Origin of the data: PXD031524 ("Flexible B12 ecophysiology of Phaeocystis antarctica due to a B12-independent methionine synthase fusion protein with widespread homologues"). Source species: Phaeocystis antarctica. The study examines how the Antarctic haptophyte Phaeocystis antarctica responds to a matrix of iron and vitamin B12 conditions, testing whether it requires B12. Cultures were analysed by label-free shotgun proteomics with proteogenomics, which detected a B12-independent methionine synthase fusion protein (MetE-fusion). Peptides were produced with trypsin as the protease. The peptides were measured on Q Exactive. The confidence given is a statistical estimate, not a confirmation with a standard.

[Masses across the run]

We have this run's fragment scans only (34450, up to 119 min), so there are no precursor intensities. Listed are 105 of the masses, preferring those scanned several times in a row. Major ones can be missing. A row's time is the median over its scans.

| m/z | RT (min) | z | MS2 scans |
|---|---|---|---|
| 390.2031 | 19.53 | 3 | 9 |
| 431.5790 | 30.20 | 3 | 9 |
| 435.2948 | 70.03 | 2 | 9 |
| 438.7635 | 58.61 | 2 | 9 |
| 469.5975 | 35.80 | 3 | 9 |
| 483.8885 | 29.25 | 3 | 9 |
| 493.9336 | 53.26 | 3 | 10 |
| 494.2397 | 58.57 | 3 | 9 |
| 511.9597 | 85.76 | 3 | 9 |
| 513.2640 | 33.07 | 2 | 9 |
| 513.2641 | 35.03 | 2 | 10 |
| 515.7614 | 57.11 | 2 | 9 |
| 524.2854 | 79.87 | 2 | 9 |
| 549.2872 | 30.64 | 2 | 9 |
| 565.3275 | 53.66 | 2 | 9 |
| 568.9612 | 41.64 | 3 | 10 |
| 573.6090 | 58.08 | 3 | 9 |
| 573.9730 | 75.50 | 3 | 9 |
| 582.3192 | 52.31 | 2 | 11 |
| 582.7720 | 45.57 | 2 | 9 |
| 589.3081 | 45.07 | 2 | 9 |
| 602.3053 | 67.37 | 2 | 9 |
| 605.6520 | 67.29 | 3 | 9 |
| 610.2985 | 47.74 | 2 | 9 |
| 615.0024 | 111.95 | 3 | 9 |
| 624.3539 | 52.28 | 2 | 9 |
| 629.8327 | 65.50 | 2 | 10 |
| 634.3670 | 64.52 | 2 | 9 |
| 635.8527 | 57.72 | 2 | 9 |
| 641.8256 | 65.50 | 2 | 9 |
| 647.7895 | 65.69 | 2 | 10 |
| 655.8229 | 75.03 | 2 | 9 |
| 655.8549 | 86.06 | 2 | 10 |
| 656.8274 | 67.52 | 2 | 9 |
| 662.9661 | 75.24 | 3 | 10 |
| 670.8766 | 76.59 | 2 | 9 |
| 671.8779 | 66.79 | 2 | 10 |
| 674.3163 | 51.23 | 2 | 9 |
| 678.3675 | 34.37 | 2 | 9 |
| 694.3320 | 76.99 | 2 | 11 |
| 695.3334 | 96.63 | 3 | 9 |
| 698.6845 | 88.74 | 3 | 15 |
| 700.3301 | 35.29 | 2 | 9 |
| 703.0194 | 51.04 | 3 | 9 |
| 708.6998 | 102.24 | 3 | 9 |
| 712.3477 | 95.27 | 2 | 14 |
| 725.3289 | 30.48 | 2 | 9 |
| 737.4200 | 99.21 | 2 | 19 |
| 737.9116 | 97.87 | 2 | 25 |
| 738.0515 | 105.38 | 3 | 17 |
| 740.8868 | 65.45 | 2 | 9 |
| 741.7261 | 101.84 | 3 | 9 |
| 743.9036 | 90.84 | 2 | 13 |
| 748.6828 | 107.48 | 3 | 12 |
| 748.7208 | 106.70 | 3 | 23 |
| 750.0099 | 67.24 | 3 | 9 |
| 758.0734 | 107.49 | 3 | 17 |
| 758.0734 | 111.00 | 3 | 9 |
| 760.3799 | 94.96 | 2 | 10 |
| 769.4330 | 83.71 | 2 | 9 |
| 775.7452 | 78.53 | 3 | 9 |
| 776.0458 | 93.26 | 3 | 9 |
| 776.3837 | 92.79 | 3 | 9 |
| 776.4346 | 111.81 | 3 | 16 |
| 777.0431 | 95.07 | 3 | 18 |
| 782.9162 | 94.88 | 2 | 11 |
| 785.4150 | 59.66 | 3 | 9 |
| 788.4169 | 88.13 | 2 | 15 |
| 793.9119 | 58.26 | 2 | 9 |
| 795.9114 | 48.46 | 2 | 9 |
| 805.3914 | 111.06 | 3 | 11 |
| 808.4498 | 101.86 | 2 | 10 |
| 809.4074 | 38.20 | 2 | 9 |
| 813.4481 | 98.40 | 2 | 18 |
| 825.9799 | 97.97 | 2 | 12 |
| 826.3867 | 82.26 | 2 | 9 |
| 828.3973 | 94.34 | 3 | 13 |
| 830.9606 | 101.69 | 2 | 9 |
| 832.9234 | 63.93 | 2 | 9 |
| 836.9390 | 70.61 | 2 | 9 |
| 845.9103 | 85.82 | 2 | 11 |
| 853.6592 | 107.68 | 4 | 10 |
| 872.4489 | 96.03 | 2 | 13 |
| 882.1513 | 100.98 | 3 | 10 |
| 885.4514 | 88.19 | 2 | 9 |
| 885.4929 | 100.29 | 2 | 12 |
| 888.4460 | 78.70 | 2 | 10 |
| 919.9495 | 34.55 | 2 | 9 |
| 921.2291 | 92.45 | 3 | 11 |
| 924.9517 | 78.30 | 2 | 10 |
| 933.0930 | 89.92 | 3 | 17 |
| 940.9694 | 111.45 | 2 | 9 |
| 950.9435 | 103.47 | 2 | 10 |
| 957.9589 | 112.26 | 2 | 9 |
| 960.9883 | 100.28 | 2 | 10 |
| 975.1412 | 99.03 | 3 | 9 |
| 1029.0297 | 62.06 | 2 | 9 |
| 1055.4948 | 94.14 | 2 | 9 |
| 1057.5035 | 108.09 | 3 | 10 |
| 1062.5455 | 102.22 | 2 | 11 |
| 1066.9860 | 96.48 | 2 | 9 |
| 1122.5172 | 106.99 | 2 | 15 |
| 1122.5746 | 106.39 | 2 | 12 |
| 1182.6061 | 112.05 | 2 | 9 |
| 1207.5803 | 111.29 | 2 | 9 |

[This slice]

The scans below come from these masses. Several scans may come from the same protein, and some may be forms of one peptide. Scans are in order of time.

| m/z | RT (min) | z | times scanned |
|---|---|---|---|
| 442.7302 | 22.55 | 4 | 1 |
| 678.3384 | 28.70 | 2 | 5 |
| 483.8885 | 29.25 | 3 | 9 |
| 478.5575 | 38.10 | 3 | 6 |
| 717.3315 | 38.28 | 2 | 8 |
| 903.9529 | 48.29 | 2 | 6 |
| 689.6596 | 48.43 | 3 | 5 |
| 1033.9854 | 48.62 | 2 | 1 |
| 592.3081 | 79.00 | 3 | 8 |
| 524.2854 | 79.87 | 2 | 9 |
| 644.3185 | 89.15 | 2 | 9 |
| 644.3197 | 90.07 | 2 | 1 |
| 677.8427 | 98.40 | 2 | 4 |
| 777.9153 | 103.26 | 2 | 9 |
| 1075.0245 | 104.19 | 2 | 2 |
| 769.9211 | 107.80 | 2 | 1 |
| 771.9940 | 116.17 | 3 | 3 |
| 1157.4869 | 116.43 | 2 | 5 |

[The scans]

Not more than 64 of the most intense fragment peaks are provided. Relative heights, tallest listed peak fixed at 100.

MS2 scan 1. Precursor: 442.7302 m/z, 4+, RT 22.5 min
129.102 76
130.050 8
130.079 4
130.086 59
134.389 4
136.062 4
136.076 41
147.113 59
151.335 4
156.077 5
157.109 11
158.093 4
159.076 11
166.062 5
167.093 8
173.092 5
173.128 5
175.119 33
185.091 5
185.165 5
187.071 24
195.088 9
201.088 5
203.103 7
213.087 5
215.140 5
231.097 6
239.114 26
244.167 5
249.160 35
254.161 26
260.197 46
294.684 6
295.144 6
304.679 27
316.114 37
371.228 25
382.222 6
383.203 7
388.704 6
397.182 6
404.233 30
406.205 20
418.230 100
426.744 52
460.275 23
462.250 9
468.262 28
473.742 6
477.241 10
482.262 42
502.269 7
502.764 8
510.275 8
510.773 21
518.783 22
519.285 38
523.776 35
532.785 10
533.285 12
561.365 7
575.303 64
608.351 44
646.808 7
Candidates:
1) RPAGARPEQTEDAEIK 99%
Ion assignments:
147.11: y1+
260.20: y2+
460.28: y4+
575.30: y5+
254.16: b2+
382.22: b4+
418.23: b8++
482.26: b9++
532.79: b10++
129.10: y1-H2O+
130.09: y1-NH3+
371.23: y3-H2O+
473.74: b9-NH3++
523.78: b10-H2O++
316.11: int(EDA)
383.20: int(RPE)
533.29: b10++ M+1

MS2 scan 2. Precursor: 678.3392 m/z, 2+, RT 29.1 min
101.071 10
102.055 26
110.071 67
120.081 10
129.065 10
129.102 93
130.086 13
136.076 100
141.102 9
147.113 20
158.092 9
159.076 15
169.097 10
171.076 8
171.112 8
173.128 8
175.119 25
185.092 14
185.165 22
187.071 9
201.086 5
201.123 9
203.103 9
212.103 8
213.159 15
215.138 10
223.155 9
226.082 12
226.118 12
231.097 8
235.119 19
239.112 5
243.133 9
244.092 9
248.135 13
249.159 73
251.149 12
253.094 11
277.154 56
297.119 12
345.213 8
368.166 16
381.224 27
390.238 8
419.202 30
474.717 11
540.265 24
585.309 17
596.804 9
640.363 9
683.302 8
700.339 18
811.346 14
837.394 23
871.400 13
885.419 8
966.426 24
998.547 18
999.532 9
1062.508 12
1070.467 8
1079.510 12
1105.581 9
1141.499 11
Candidates:
1) YLLEHDTVH[Oxidation]GR 55%
Ion assignments:
175.12: y1+
585.31: y5+
700.34: y6+
837.39: y7+
419.20: y7++
1079.51: y9+
540.27: y9++
596.80: y10++
277.15: b2+
390.24: b3+
158.09: y1-NH3+
368.17: y3-NH3+
474.72: y8-H2O++
249.16: a2+
173.13: int(TV-CO)
201.12: int(TV)
215.14: int(LE-CO)
243.13: int(LE)
253.09: int(HD)
102.06: imm. E
110.07: imm. H
136.08: imm. Y

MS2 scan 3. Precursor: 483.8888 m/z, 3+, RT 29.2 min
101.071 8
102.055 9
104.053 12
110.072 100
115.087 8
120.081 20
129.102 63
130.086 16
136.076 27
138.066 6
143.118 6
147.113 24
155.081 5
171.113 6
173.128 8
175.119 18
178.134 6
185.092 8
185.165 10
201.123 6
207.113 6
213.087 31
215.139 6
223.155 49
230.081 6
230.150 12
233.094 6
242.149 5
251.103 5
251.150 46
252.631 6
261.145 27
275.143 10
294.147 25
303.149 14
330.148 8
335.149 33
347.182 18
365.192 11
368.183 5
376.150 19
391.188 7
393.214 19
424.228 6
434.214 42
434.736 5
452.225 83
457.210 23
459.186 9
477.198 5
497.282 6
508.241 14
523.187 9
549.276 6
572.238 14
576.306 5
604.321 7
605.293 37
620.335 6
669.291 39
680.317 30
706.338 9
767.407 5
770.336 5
Candidates:
1) HINSPMTPDYM[Oxidation]K 99%
Ion assignments:
147.11: y1+
294.15: y2+
457.21: y3+
572.24: y4+
669.29: y5+
335.15: y5++
770.34: y6+
251.15: b2+
365.19: b3+
452.23: b4+
549.28: b5+
275.14: b5++
680.32: b6+
391.19: b7++
129.10: y1-H2O+
130.09: y1-NH3+
230.15: y2-CH4SO+
393.21: y3-CH4SO+
508.24: y4-CH4SO+
605.29: y5-CH4SO+
303.15: y5-CH4SO++
706.34: y6-CH4SO+
347.18: b3-H2O+
434.21: b4-H2O+
223.16: a2+
424.23: a4+
185.09: int(SP)
213.09: int(PD)
233.09: int(MT)
330.15: int(PMT)
376.15: int(PDY)
477.20: int(TPDY)
523.19: int(PDYM[Oxidation])
104.05: imm. M
110.07: imm. H
136.08: imm. Y

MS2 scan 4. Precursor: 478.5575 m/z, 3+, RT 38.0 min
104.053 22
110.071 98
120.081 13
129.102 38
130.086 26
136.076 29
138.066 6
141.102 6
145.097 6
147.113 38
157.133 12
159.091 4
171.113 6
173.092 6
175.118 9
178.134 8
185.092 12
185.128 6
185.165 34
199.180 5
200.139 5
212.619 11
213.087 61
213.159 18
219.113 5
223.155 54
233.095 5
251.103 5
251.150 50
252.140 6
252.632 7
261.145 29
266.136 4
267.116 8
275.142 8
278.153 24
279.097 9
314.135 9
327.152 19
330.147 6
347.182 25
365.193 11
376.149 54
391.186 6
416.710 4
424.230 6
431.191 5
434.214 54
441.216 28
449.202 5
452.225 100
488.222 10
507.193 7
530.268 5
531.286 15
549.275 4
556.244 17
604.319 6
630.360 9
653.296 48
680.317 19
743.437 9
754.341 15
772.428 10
Compared with scan 3, the neutral mass is about 15.99 Da lighter. The peaks in common include scan 3's b2+, b3+, b4+, b5+, b5++, b6+, b7++ and y1+. Shifted by that mass, divided by the ion's charge: scan 3's y2+ to 278.15, y3+ to 441.22, y4+ to 556.24, y5+ to 653.30, y5++ to 327.15.
Candidates:
1) HINSPMTPDYMK 99%
Ion assignments:
147.11: y1+
278.15: y2+
441.22: y3+
556.24: y4+
653.30: y5+
327.15: y5++
754.34: y6+
251.15: b2+
365.19: b3+
452.23: b4+
549.28: b5+
275.14: b5++
680.32: b6+
391.19: b7++
129.10: y1-H2O+
130.09: y1-NH3+
347.18: b3-H2O+
434.21: b4-H2O+
266.14: b5-H2O++
488.22: b9-H2O++
223.16: a2+
424.23: a4+
185.09: int(SP)
213.09: int(PD)
233.10: int(MT)
251.10: int(DY-CO)
279.10: int(DY)
314.14: int(TPD)
330.15: int(PMT)
376.15: int(PDY)
507.19: int(PDYM)
104.05: imm. M
110.07: imm. H
136.08: imm. Y

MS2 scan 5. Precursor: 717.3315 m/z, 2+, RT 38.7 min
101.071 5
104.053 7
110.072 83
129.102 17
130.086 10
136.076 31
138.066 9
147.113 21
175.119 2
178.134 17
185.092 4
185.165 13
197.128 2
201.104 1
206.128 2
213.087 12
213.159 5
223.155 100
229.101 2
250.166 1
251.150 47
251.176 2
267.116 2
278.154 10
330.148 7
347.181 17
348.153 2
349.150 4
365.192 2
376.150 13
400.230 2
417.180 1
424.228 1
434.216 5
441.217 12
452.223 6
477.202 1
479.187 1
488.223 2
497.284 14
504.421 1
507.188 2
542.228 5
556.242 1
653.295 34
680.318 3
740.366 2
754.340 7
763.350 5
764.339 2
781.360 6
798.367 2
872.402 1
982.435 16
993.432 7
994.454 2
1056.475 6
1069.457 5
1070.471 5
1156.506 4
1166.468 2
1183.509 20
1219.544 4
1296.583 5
Same neutral mass as scan 4, in a different charge state. The peaks in common include scan 4's b4+, b6+, y1+, y2+, y3+, y4+, y5+ and y6+.
Candidates:
1) HINSPMTPDYMK 99%
Ion assignments:
147.11: y1+
278.15: y2+
441.22: y3+
556.24: y4+
653.30: y5+
754.34: y6+
982.44: y8+
1069.46: y9+
1183.51: y10+
1296.58: y11+
251.15: b2+
365.19: b3+
452.22: b4+
680.32: b6+
781.36: b7+
1156.51: b10+
129.10: y1-H2O+
130.09: y1-NH3+
347.18: b3-H2O+
434.22: b4-H2O+
763.35: b7-H2O+
764.34: b7-NH3+
488.22: b9-H2O++
223.16: a2+
424.23: a4+
185.09: int(SP)
201.10: int(PM-CO)
213.09: int(PD)
229.10: int(PM)
330.15: int(PMT)
376.15: int(PDY)
417.18: int(SPMT)
507.19: int(PDYM)
542.23: int(PMTPD)
104.05: imm. M
110.07: imm. H
136.08: imm. Y

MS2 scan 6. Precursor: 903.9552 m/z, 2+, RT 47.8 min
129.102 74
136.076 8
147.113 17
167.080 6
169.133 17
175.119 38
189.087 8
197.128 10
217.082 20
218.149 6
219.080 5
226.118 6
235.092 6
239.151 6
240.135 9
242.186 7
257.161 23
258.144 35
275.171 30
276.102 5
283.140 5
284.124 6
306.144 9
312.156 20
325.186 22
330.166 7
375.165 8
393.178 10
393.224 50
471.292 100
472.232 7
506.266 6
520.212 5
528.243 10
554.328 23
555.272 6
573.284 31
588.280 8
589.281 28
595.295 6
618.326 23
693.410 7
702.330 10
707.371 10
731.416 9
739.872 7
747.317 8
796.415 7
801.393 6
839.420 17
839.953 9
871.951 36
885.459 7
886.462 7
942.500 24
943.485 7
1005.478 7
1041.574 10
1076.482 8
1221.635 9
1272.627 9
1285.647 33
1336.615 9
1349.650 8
Candidates:
1) DTIKDEVM[Oxidation]QIM[Oxidation]PVQK 99%
Ion assignments:
147.11: y1+
275.17: y2+
471.29: y4+
618.33: y5+
731.42: y6+
1349.65: y11+
217.08: b2+
330.17: b3+
573.28: b5+
702.33: b6+
801.39: b7+
1076.48: b9+
595.30: b10++
1336.62: b11+
129.10: y1-H2O+
257.16: y2-H2O+
258.14: y2-NH3+
554.33: y5-CH4SO+
1041.57: y9-CH4SO+
1285.65: y11-CH4SO+
312.16: b3-H2O+
555.27: b5-H2O+
189.09: a2+
871.95: precursor-CH4SO++
325.19: int(PVQ)

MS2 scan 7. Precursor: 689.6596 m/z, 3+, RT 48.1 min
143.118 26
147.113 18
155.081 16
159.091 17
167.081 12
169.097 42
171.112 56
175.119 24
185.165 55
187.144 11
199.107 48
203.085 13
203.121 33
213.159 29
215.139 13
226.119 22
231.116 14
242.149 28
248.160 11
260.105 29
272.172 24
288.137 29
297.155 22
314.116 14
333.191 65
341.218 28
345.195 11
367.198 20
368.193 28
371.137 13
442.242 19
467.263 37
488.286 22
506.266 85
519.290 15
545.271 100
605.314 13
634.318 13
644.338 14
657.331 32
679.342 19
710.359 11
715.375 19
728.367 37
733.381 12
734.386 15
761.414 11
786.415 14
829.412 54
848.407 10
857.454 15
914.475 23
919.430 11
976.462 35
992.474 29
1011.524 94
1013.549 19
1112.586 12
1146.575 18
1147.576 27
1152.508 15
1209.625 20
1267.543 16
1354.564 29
Candidates:
1) VLQMAGISDC[Carbamidomethyl]YTASQGHTK 99%
Ion assignments:
147.11: y1+
248.16: y2+
442.24: y4+
657.33: y6+
728.37: y7+
829.41: y8+
992.47: y9+
1152.51: y10+
1267.54: y11+
1354.56: y12+
213.16: b2+
341.22: b3+
368.19: y3-NH3+
710.36: y7-H2O+
185.17: a2+
242.15: int(AGI)
260.11: int(MAG)
Probable co-eluting peptide: MVGLGADVDTAATR, charge 2, m/z 688.85; its peaks: y1+ 175.12, b2+ 231.12, b3+ 288.14, y5+ 519.29, y6+ 634.32, y7+ 733.38, y8+ 848.41, y10+ 976.46, y12+ 1146.58

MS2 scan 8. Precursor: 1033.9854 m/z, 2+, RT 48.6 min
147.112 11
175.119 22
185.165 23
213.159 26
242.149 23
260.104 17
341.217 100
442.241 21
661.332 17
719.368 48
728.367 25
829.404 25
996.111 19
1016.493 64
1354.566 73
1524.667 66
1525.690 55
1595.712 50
Same neutral mass as scan 7, at another charge. The peaks in common include scan 7's b2+, b3+, y1+, y4+, y7+, y8+ and y12+.
Candidates:
1) VLQMAGISDC[Carbamidomethyl]YTASQGHTK 99%
Ion assignments:
147.11: y1+
442.24: y4+
728.37: y7+
829.40: y8+
1354.57: y12+
1524.67: y14+
1595.71: y15+
213.16: b2+
341.22: b3+
185.17: a2+
242.15: int(LQ)
260.10: int(QM)

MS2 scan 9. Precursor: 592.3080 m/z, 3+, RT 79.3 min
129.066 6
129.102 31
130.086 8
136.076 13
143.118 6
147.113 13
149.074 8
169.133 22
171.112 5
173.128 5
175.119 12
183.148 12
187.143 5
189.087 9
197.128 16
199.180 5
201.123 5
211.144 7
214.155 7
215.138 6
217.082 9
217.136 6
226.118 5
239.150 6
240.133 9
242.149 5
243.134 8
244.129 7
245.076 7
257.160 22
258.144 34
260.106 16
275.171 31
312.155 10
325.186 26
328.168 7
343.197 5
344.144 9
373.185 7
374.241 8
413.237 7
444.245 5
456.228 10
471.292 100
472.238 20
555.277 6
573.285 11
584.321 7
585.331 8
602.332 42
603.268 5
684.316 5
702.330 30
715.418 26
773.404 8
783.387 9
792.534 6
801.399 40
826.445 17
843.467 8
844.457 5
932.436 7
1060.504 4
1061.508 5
Relative to scan 6, the neutral mass is about 31.99 Da lighter. Recurring here: scan 6's b2+, b5+, b6+, b7+, y1+, y2+ and y4+.
Candidates:
1) DTIKDEVMQIMPVQK 99%
Ion assignments:
147.11: y1+
275.17: y2+
374.24: y3+
471.29: y4+
602.33: y5+
715.42: y6+
843.47: y7+
217.08: b2+
573.29: b5+
702.33: b6+
801.40: b7+
932.44: b8+
1060.50: b9+
129.10: y1-H2O+
130.09: y1-NH3+
257.16: y2-H2O+
258.14: y2-NH3+
826.45: y7-NH3+
312.16: b3-H2O+
555.28: b5-H2O+
684.32: b6-H2O+
783.39: b7-H2O+
189.09: a2+
773.40: a7+
169.13: int(PV-CO)
187.14: int(TI-CO)
197.13: int(PV)
214.16: int(QI-CO)
215.14: int(TI)
242.15: int(QI)
244.13: int(KD)
245.08: int(DE)
260.11: int(MQ)
325.19: int(PVQ)
328.17: int(MPV)
344.14: int(DEV)
456.23: int(MPVQ)
472.24: int(KDEV)
1061.51: b9+ M+1

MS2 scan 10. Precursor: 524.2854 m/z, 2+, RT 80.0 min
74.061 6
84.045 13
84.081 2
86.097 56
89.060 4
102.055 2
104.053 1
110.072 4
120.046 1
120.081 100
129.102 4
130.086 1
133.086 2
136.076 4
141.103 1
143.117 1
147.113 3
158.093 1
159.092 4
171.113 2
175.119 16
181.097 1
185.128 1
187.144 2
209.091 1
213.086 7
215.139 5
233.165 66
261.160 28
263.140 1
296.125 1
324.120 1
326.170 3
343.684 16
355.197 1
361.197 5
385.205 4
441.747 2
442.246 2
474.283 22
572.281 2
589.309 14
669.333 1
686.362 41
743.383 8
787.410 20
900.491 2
Candidates:
1) FLTPDLWR 99%
Ion assignments:
175.12: y1+
361.20: y2+
474.28: y3+
589.31: y4+
686.36: y5+
343.68: y5++
787.41: y6+
900.49: y7+
261.16: b2+
158.09: y1-NH3+
572.28: y4-NH3+
669.33: y5-NH3+
385.21: y6-H2O++
441.75: y7-H2O++
233.17: a2+
187.14: int(LT-CO)
213.09: int(PD)
215.14: int(LT)
326.17: int(PDL)
74.06: imm. T
86.10: imm. L/I
120.08: imm. F
159.09: imm. W
442.25: y7-H2O++ M+1

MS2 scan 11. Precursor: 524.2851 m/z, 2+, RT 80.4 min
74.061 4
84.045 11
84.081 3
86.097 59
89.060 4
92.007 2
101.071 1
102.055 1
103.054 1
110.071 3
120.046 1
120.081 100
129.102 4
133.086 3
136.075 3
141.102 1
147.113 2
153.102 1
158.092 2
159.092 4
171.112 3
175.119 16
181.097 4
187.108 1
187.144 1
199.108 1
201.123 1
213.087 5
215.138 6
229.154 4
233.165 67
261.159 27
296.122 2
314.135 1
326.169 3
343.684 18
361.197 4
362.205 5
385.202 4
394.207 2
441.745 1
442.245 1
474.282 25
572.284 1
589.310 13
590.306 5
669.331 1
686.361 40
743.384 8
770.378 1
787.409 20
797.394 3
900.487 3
Same precursor as scan 10 and at about the same time. Shared peaks include scan 10's y1+, y2+, y3+, y4+, y5+, y5++, y6+ and y7+.
Candidates:
1) FLTPDLWR 99%
Ion assignments:
175.12: y1+
361.20: y2+
474.28: y3+
589.31: y4+
686.36: y5+
343.68: y5++
787.41: y6+
394.21: y6++
900.49: y7+
261.16: b2+
362.21: b3+
158.09: y1-NH3+
572.28: y4-NH3+
669.33: y5-NH3+
770.38: y6-NH3+
385.20: y6-H2O++
441.75: y7-H2O++
233.17: a2+
171.11: int(TP-CO)
181.10: int(TP-H2O)
187.14: int(LT-CO)
199.11: int(TP)
213.09: int(PD)
215.14: int(LT)
296.12: int(TPD-H2O)
314.14: int(TPD)
326.17: int(PDL)
74.06: imm. T
86.10: imm. L/I
120.08: imm. F
159.09: imm. W
442.25: y7-H2O++ M+1

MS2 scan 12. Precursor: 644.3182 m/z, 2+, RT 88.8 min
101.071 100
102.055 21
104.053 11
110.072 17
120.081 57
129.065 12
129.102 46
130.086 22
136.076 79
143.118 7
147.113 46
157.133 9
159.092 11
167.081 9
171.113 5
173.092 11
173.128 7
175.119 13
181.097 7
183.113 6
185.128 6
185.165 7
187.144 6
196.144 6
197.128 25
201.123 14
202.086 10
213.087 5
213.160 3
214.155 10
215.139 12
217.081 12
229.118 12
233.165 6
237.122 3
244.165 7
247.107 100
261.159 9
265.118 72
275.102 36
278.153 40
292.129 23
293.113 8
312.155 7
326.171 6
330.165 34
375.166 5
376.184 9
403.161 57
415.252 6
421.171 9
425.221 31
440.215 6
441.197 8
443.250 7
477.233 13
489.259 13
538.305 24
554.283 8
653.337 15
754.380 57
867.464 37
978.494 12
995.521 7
Candidates:
1) EYQITDLFMK 99%
Ion assignments:
147.11: y1+
278.15: y2+
425.22: y3+
538.31: y4+
653.34: y5+
754.38: y6+
867.46: y7+
995.52: y8+
293.11: b2+
421.17: b3+
129.10: y1-H2O+
130.09: y1-NH3+
978.49: y8-NH3+
489.26: y8-H2O++
275.10: b2-H2O+
403.16: b3-H2O+
102.06: a1+
265.12: a2+
187.14: int(IT-CO)
197.13: int(IT-H2O)
201.12: int(DL-CO)
215.14: int(IT)
217.08: int(TD)
229.12: int(DL)
233.17: int(LF-CO)
261.16: int(LF)
292.13: int(YQ)
312.16: int(ITD-H2O)
330.17: int(ITD)
376.18: int(DLF)
443.25: int(ITDL)
477.23: int(TDLF)
101.07: imm. Q
104.05: imm. M
120.08: imm. F
136.08: imm. Y

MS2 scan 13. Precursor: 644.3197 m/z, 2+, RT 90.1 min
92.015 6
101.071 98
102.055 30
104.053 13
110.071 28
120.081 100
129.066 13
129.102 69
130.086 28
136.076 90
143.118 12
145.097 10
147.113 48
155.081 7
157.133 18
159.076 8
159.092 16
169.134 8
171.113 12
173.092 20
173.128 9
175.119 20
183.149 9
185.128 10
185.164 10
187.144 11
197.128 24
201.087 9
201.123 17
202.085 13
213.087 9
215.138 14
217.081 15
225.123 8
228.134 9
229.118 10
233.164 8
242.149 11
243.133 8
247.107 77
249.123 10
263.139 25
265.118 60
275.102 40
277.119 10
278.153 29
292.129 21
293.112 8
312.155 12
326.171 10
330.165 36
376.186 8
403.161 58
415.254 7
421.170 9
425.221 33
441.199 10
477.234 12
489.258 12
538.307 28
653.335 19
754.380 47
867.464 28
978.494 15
The same precursor as scan 12. Recurring here: that scan's b3+, y1+, y2+, y3+, y4+, y5+, y6+ and y7+.
Candidates:
1) EYQITDLFMK 99%
Ion assignments:
147.11: y1+
278.15: y2+
425.22: y3+
538.31: y4+
653.34: y5+
754.38: y6+
867.46: y7+
293.11: b2+
421.17: b3+
129.10: y1-H2O+
130.09: y1-NH3+
978.49: y8-NH3+
489.26: y8-H2O++
275.10: b2-H2O+
403.16: b3-H2O+
102.06: a1+
265.12: a2+
187.14: int(IT-CO)
197.13: int(IT-H2O)
201.12: int(DL-CO)
215.14: int(IT)
217.08: int(TD)
229.12: int(DL)
242.15: int(QI)
292.13: int(YQ)
312.16: int(ITD-H2O)
330.17: int(ITD)
376.19: int(DLF)
477.23: int(TDLF)
101.07: imm. Q
104.05: imm. M
120.08: imm. F
136.08: imm. Y

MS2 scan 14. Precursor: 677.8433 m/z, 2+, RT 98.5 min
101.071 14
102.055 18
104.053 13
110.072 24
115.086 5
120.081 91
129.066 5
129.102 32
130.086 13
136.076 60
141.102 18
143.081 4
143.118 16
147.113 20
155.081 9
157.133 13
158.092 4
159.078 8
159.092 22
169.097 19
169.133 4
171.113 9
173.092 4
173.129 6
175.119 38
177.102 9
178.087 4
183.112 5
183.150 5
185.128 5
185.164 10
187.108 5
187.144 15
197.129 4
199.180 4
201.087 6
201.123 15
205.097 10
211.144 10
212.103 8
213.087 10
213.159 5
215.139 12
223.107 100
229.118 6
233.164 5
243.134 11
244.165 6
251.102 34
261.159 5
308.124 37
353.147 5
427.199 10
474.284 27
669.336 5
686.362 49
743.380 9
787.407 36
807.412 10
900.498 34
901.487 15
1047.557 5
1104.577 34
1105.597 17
Relative to scan 10, this peptide measures about 307.12 Da heavier. The peaks in common include scan 10's y1+, y3+, y5+, y6+ and y7+.
Candidates:
1) SYGFLTPDLWR 99%
Ion assignments:
175.12: y1+
474.28: y3+
686.36: y5+
787.41: y6+
900.50: y7+
1047.56: y8+
1104.58: y9+
251.10: b2+
308.12: b3+
669.34: b6+
158.09: y1-NH3+
223.11: a2+
177.10: int(GF-CO)
187.14: int(LT-CO)
197.13: int(LT-H2O)
201.12: int(DL-CO)
205.10: int(GF)
213.09: int(PD)
215.14: int(LT)
229.12: int(DL)
233.16: int(FL-CO)
261.16: int(FL)
120.08: imm. F
136.08: imm. Y
159.09: imm. W

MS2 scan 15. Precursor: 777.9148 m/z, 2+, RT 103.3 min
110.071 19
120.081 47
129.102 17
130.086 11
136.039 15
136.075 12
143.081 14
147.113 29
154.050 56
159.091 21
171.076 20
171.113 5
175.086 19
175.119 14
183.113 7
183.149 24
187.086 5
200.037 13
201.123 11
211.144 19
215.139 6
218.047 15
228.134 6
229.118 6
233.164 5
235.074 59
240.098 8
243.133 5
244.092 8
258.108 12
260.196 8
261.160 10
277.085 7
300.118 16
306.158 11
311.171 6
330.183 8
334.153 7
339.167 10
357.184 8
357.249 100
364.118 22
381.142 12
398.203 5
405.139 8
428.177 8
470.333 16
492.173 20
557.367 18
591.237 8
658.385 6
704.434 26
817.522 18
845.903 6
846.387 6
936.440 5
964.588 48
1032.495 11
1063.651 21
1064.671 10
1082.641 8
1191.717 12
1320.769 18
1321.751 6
Candidates:
1) SM[Oxidation]EQVFLFSLPIK 99%
Ion assignments:
147.11: y1+
260.20: y2+
357.25: y3+
470.33: y4+
557.37: y5+
704.43: y6+
817.52: y7+
964.59: y8+
1063.65: y9+
1191.72: y10+
1320.77: y11+
235.07: b2+
364.12: b3+
492.17: b4+
591.24: b5+
129.10: y1-H2O+
130.09: y1-NH3+
171.08: b2-CH4SO+
300.12: b3-CH4SO+
428.18: b4-CH4SO+
183.11: int(SL-H2O)
183.15: int(LP-CO)
201.12: int(SL)
211.14: int(LP)
228.13: int(QV)
233.16: int(FL-CO)
240.10: int(EQ-H2O)
258.11: int(EQ)
261.16: int(FL)
277.09: int(M[Oxidation]E)
120.08: imm. F

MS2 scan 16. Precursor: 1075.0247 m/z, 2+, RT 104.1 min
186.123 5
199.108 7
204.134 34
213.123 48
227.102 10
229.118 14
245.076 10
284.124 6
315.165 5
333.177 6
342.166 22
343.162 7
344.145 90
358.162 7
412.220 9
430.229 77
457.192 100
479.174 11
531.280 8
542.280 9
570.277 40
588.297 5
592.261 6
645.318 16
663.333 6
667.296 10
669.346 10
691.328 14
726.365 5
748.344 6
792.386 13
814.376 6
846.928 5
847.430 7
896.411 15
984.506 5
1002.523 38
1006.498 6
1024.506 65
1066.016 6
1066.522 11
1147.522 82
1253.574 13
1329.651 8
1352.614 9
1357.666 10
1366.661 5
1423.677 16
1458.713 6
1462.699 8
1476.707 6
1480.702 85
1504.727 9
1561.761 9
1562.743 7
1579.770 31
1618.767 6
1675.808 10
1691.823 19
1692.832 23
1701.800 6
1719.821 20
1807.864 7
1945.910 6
Candidates: no confident match

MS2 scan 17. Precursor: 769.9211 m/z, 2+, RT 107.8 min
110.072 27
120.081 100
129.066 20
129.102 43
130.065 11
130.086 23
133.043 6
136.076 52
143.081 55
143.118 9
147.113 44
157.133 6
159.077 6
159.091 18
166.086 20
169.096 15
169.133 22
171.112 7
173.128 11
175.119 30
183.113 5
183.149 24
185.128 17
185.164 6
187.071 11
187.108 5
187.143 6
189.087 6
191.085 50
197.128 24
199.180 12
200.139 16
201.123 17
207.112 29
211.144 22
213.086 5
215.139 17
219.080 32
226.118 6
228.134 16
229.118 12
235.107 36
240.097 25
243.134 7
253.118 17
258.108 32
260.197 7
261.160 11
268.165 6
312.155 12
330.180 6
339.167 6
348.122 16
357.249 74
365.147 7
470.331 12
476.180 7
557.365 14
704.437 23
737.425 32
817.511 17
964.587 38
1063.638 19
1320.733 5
Compared with scan 15, the neutral mass is about 15.99 Da lighter. Recurring here: scan 15's y1+, y2+, y3+, y4+, y5+, y6+, y7+ and y8+. Moved by the same mass: that scan's b2+ to 219.08, b3+ to 348.12, b4+ to 476.18.
Candidates:
1) SMEQVFLFSLPIK 99%
Ion assignments:
147.11: y1+
260.20: y2+
357.25: y3+
470.33: y4+
557.37: y5+
704.44: y6+
817.51: y7+
964.59: y8+
219.08: b2+
348.12: b3+
476.18: b4+
129.10: y1-H2O+
130.09: y1-NH3+
191.09: a2+
120.08: imm. F

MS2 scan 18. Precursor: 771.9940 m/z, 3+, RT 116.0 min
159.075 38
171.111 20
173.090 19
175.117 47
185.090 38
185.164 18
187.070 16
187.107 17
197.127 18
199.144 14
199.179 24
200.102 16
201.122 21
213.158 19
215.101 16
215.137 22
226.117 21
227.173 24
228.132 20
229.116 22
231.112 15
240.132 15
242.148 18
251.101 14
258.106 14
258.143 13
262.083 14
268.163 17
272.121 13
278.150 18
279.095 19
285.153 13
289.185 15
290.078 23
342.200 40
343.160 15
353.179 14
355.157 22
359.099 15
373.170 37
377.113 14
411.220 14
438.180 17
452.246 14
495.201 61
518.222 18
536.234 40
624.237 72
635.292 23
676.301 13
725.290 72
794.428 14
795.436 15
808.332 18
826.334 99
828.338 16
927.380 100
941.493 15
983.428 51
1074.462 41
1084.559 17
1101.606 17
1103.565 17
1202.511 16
Candidates:
1) TGVDYVC[Carbamidomethyl]ESTGAFTTTEGC[Carbamidomethyl]MK 99%
Ion assignments:
278.15: y2+
438.18: y3+
495.20: y4+
624.24: y5+
725.29: y6+
826.33: y7+
927.38: y8+
1074.46: y9+
1202.51: y11+
159.08: b2+
258.14: b3+
373.17: b4+
536.23: b5+
635.29: b6+
808.33: y7-H2O+
240.13: b3-H2O+
355.16: b4-H2O+
518.22: b5-H2O+
187.07: int(EG)
187.11: int(VD-CO)
215.10: int(VD)
251.10: int(DY-CO)
262.08: int(C[Carbamidomethyl]E-CO)
272.12: int(GVD)
279.10: int(DY)
290.08: int(C[Carbamidomethyl]E)

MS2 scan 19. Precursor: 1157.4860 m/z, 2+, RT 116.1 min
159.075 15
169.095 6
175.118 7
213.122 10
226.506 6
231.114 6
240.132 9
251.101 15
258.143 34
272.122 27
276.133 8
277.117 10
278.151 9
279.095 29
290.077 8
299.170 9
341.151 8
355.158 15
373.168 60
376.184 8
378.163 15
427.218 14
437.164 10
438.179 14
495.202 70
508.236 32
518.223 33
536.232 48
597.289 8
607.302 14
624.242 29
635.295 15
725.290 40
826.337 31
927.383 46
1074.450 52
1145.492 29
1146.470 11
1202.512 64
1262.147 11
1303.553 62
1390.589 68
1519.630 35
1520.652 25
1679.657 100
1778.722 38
The same neutral mass as scan 18, at another charge and at about the same time. Shared peaks include scan 18's y3+, y4+, y5+, y6+, y7+, y8+, y9+ and y11+.
Candidates:
1) TGVDYVC[Carbamidomethyl]ESTGAFTTTEGC[Carbamidomethyl]MK 99%
Ion assignments:
278.15: y2+
438.18: y3+
495.20: y4+
624.24: y5+
725.29: y6+
826.34: y7+
927.38: y8+
1074.45: y9+
1145.49: y10+
1202.51: y11+
1303.55: y12+
1390.59: y13+
1519.63: y14+
1679.66: y15+
1778.72: y16+
159.08: b2+
258.14: b3+
373.17: b4+
536.23: b5+
635.30: b6+
240.13: b3-H2O+
355.16: b4-H2O+
518.22: b5-H2O+
508.24: a5+
607.30: a6+
251.10: int(DY-CO)
272.12: int(GVD)
276.13: int(GAF)
279.10: int(DY)
290.08: int(C[Carbamidomethyl]E)
378.16: int(VDY)

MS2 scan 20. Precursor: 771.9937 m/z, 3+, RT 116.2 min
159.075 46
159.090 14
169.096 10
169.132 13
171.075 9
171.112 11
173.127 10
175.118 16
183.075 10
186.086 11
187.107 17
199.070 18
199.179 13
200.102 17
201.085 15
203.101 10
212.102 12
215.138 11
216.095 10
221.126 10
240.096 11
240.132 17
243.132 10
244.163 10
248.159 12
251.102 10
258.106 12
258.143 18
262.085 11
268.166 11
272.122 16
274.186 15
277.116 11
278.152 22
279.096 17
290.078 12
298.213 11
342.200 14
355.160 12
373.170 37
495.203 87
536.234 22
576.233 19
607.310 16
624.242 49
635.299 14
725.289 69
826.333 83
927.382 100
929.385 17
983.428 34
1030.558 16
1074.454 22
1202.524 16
The same precursor as scan 18 and at about the same time. The peaks in common include scan 18's y2+, y4+, y5+, y6+, y7+, y8+, y9+ and y11+.
Candidates:
1) TGVDYVC[Carbamidomethyl]ESTGAFTTTEGC[Carbamidomethyl]MK 99%
Ion assignments:
278.15: y2+
495.20: y4+
624.24: y5+
725.29: y6+
826.33: y7+
927.38: y8+
1074.45: y9+
1202.52: y11+
159.08: b2+
258.14: b3+
373.17: b4+
536.23: b5+
635.30: b6+
240.13: b3-H2O+
355.16: b4-H2O+
203.10: int(TT)
251.10: int(DY-CO)
262.09: int(C[Carbamidomethyl]E-CO)
272.12: int(GVD)
279.10: int(DY)
290.08: int(C[Carbamidomethyl]E)

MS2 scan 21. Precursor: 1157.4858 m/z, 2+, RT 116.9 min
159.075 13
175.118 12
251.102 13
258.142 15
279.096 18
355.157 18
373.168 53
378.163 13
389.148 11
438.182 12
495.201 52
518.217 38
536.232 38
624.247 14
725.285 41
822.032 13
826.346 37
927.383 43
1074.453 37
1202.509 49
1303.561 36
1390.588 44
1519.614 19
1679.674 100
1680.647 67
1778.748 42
The same precursor as scan 19. Shared peaks include that scan's y8+, y9+, y11+, y12+, y13+, y14+, y15+ and y16+.
Candidates:
1) TGVDYVC[Carbamidomethyl]ESTGAFTTTEGC[Carbamidomethyl]MK 99%
Ion assignments:
438.18: y3+
495.20: y4+
624.25: y5+
725.29: y6+
826.35: y7+
927.38: y8+
1074.45: y9+
1202.51: y11+
1303.56: y12+
1390.59: y13+
1519.61: y14+
1679.67: y15+
1778.75: y16+
159.08: b2+
258.14: b3+
373.17: b4+
536.23: b5+
355.16: b4-H2O+
518.22: b5-H2O+
251.10: int(DY-CO)
279.10: int(DY)
378.16: int(VDY)
389.15: int(VC[Carbamidomethyl]E)

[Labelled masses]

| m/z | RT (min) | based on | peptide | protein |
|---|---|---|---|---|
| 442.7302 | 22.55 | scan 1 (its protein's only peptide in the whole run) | RPAGARPEQTEDAEIK | RNA helicase aquarius N-terminal domain-containing protein (A0A7S0E258) (rests on one peptide) |
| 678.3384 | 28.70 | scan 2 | YLLEHDTVH[Oxidation]GR (uncertain) | Glyceraldehyde-3-phosphate dehydrogenase (A0A7S0EMD8), if the peptide is right |
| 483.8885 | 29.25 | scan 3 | HINSPMTPDYM[Oxidation]K | Glyceraldehyde-3-phosphate dehydrogenase (A0A7S0EMD8) |
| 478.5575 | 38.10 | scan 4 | HINSPMTPDYMK | Glyceraldehyde-3-phosphate dehydrogenase (A0A7S0EMD8) |
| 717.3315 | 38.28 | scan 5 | HINSPMTPDYMK | Glyceraldehyde-3-phosphate dehydrogenase (A0A7S0EMD8) |
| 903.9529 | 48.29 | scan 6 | DTIKDEVM[Oxidation]QIM[Oxidation]PVQK | Small ribosomal subunit protein uS5 (A0A7S0F1S5) |
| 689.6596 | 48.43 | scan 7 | VLQMAGISDC[Carbamidomethyl]YTASQGHTK | Small ribosomal subunit protein uS5 (A0A7S0F1S5) |
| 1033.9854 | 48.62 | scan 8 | VLQMAGISDC[Carbamidomethyl]YTASQGHTK | Small ribosomal subunit protein uS5 (A0A7S0F1S5) |
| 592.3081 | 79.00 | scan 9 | DTIKDEVMQIMPVQK | Small ribosomal subunit protein uS5 (A0A7S0F1S5) |
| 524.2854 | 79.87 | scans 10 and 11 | FLTPDLWR | Small ribosomal subunit protein uS5 (A0A7S0F1S5) |
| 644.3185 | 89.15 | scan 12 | EYQITDLFMK | Small ribosomal subunit protein uS5 (A0A7S0F1S5) |
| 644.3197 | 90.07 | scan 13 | EYQITDLFMK | Small ribosomal subunit protein uS5 (A0A7S0F1S5) |
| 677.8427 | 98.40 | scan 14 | SYGFLTPDLWR | Small ribosomal subunit protein uS5 (A0A7S0F1S5) |
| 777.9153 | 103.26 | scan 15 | SM[Oxidation]EQVFLFSLPIK | Small ribosomal subunit protein uS5 (A0A7S0F1S5) |
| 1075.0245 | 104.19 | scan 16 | unknown | - |
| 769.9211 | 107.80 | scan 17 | SMEQVFLFSLPIK | Small ribosomal subunit protein uS5 (A0A7S0F1S5) |
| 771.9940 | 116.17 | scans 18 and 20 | TGVDYVC[Carbamidomethyl]ESTGAFTTTEGC[Carbamidomethyl]MK | Glyceraldehyde-3-phosphate dehydrogenase (A0A7S0EMD8) |
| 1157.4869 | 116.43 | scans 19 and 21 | TGVDYVC[Carbamidomethyl]ESTGAFTTTEGC[Carbamidomethyl]MK | Glyceraldehyde-3-phosphate dehydrogenase (A0A7S0EMD8) |

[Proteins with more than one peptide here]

- Scans 3, 4, 5, 18, 19, 20 and 21: 2 peptides of Glyceraldehyde-3-phosphate dehydrogenase (PANT1444_LOCUS10262, A0A7S0EMD8). These scans cover residues 54-65 and 111-131 of its 360 residues. Scan 2 may belong here too.
- Scans 6, 7, 8, 9, 10, 11, 12, 13, 14, 15 and 17: 6 peptides of Small ribosomal subunit protein uS5 (PANT1444_LOCUS16169, A0A7S0F1S5). These scans cover residues 55-92, 191-209 and 225-235 of its 269 residues.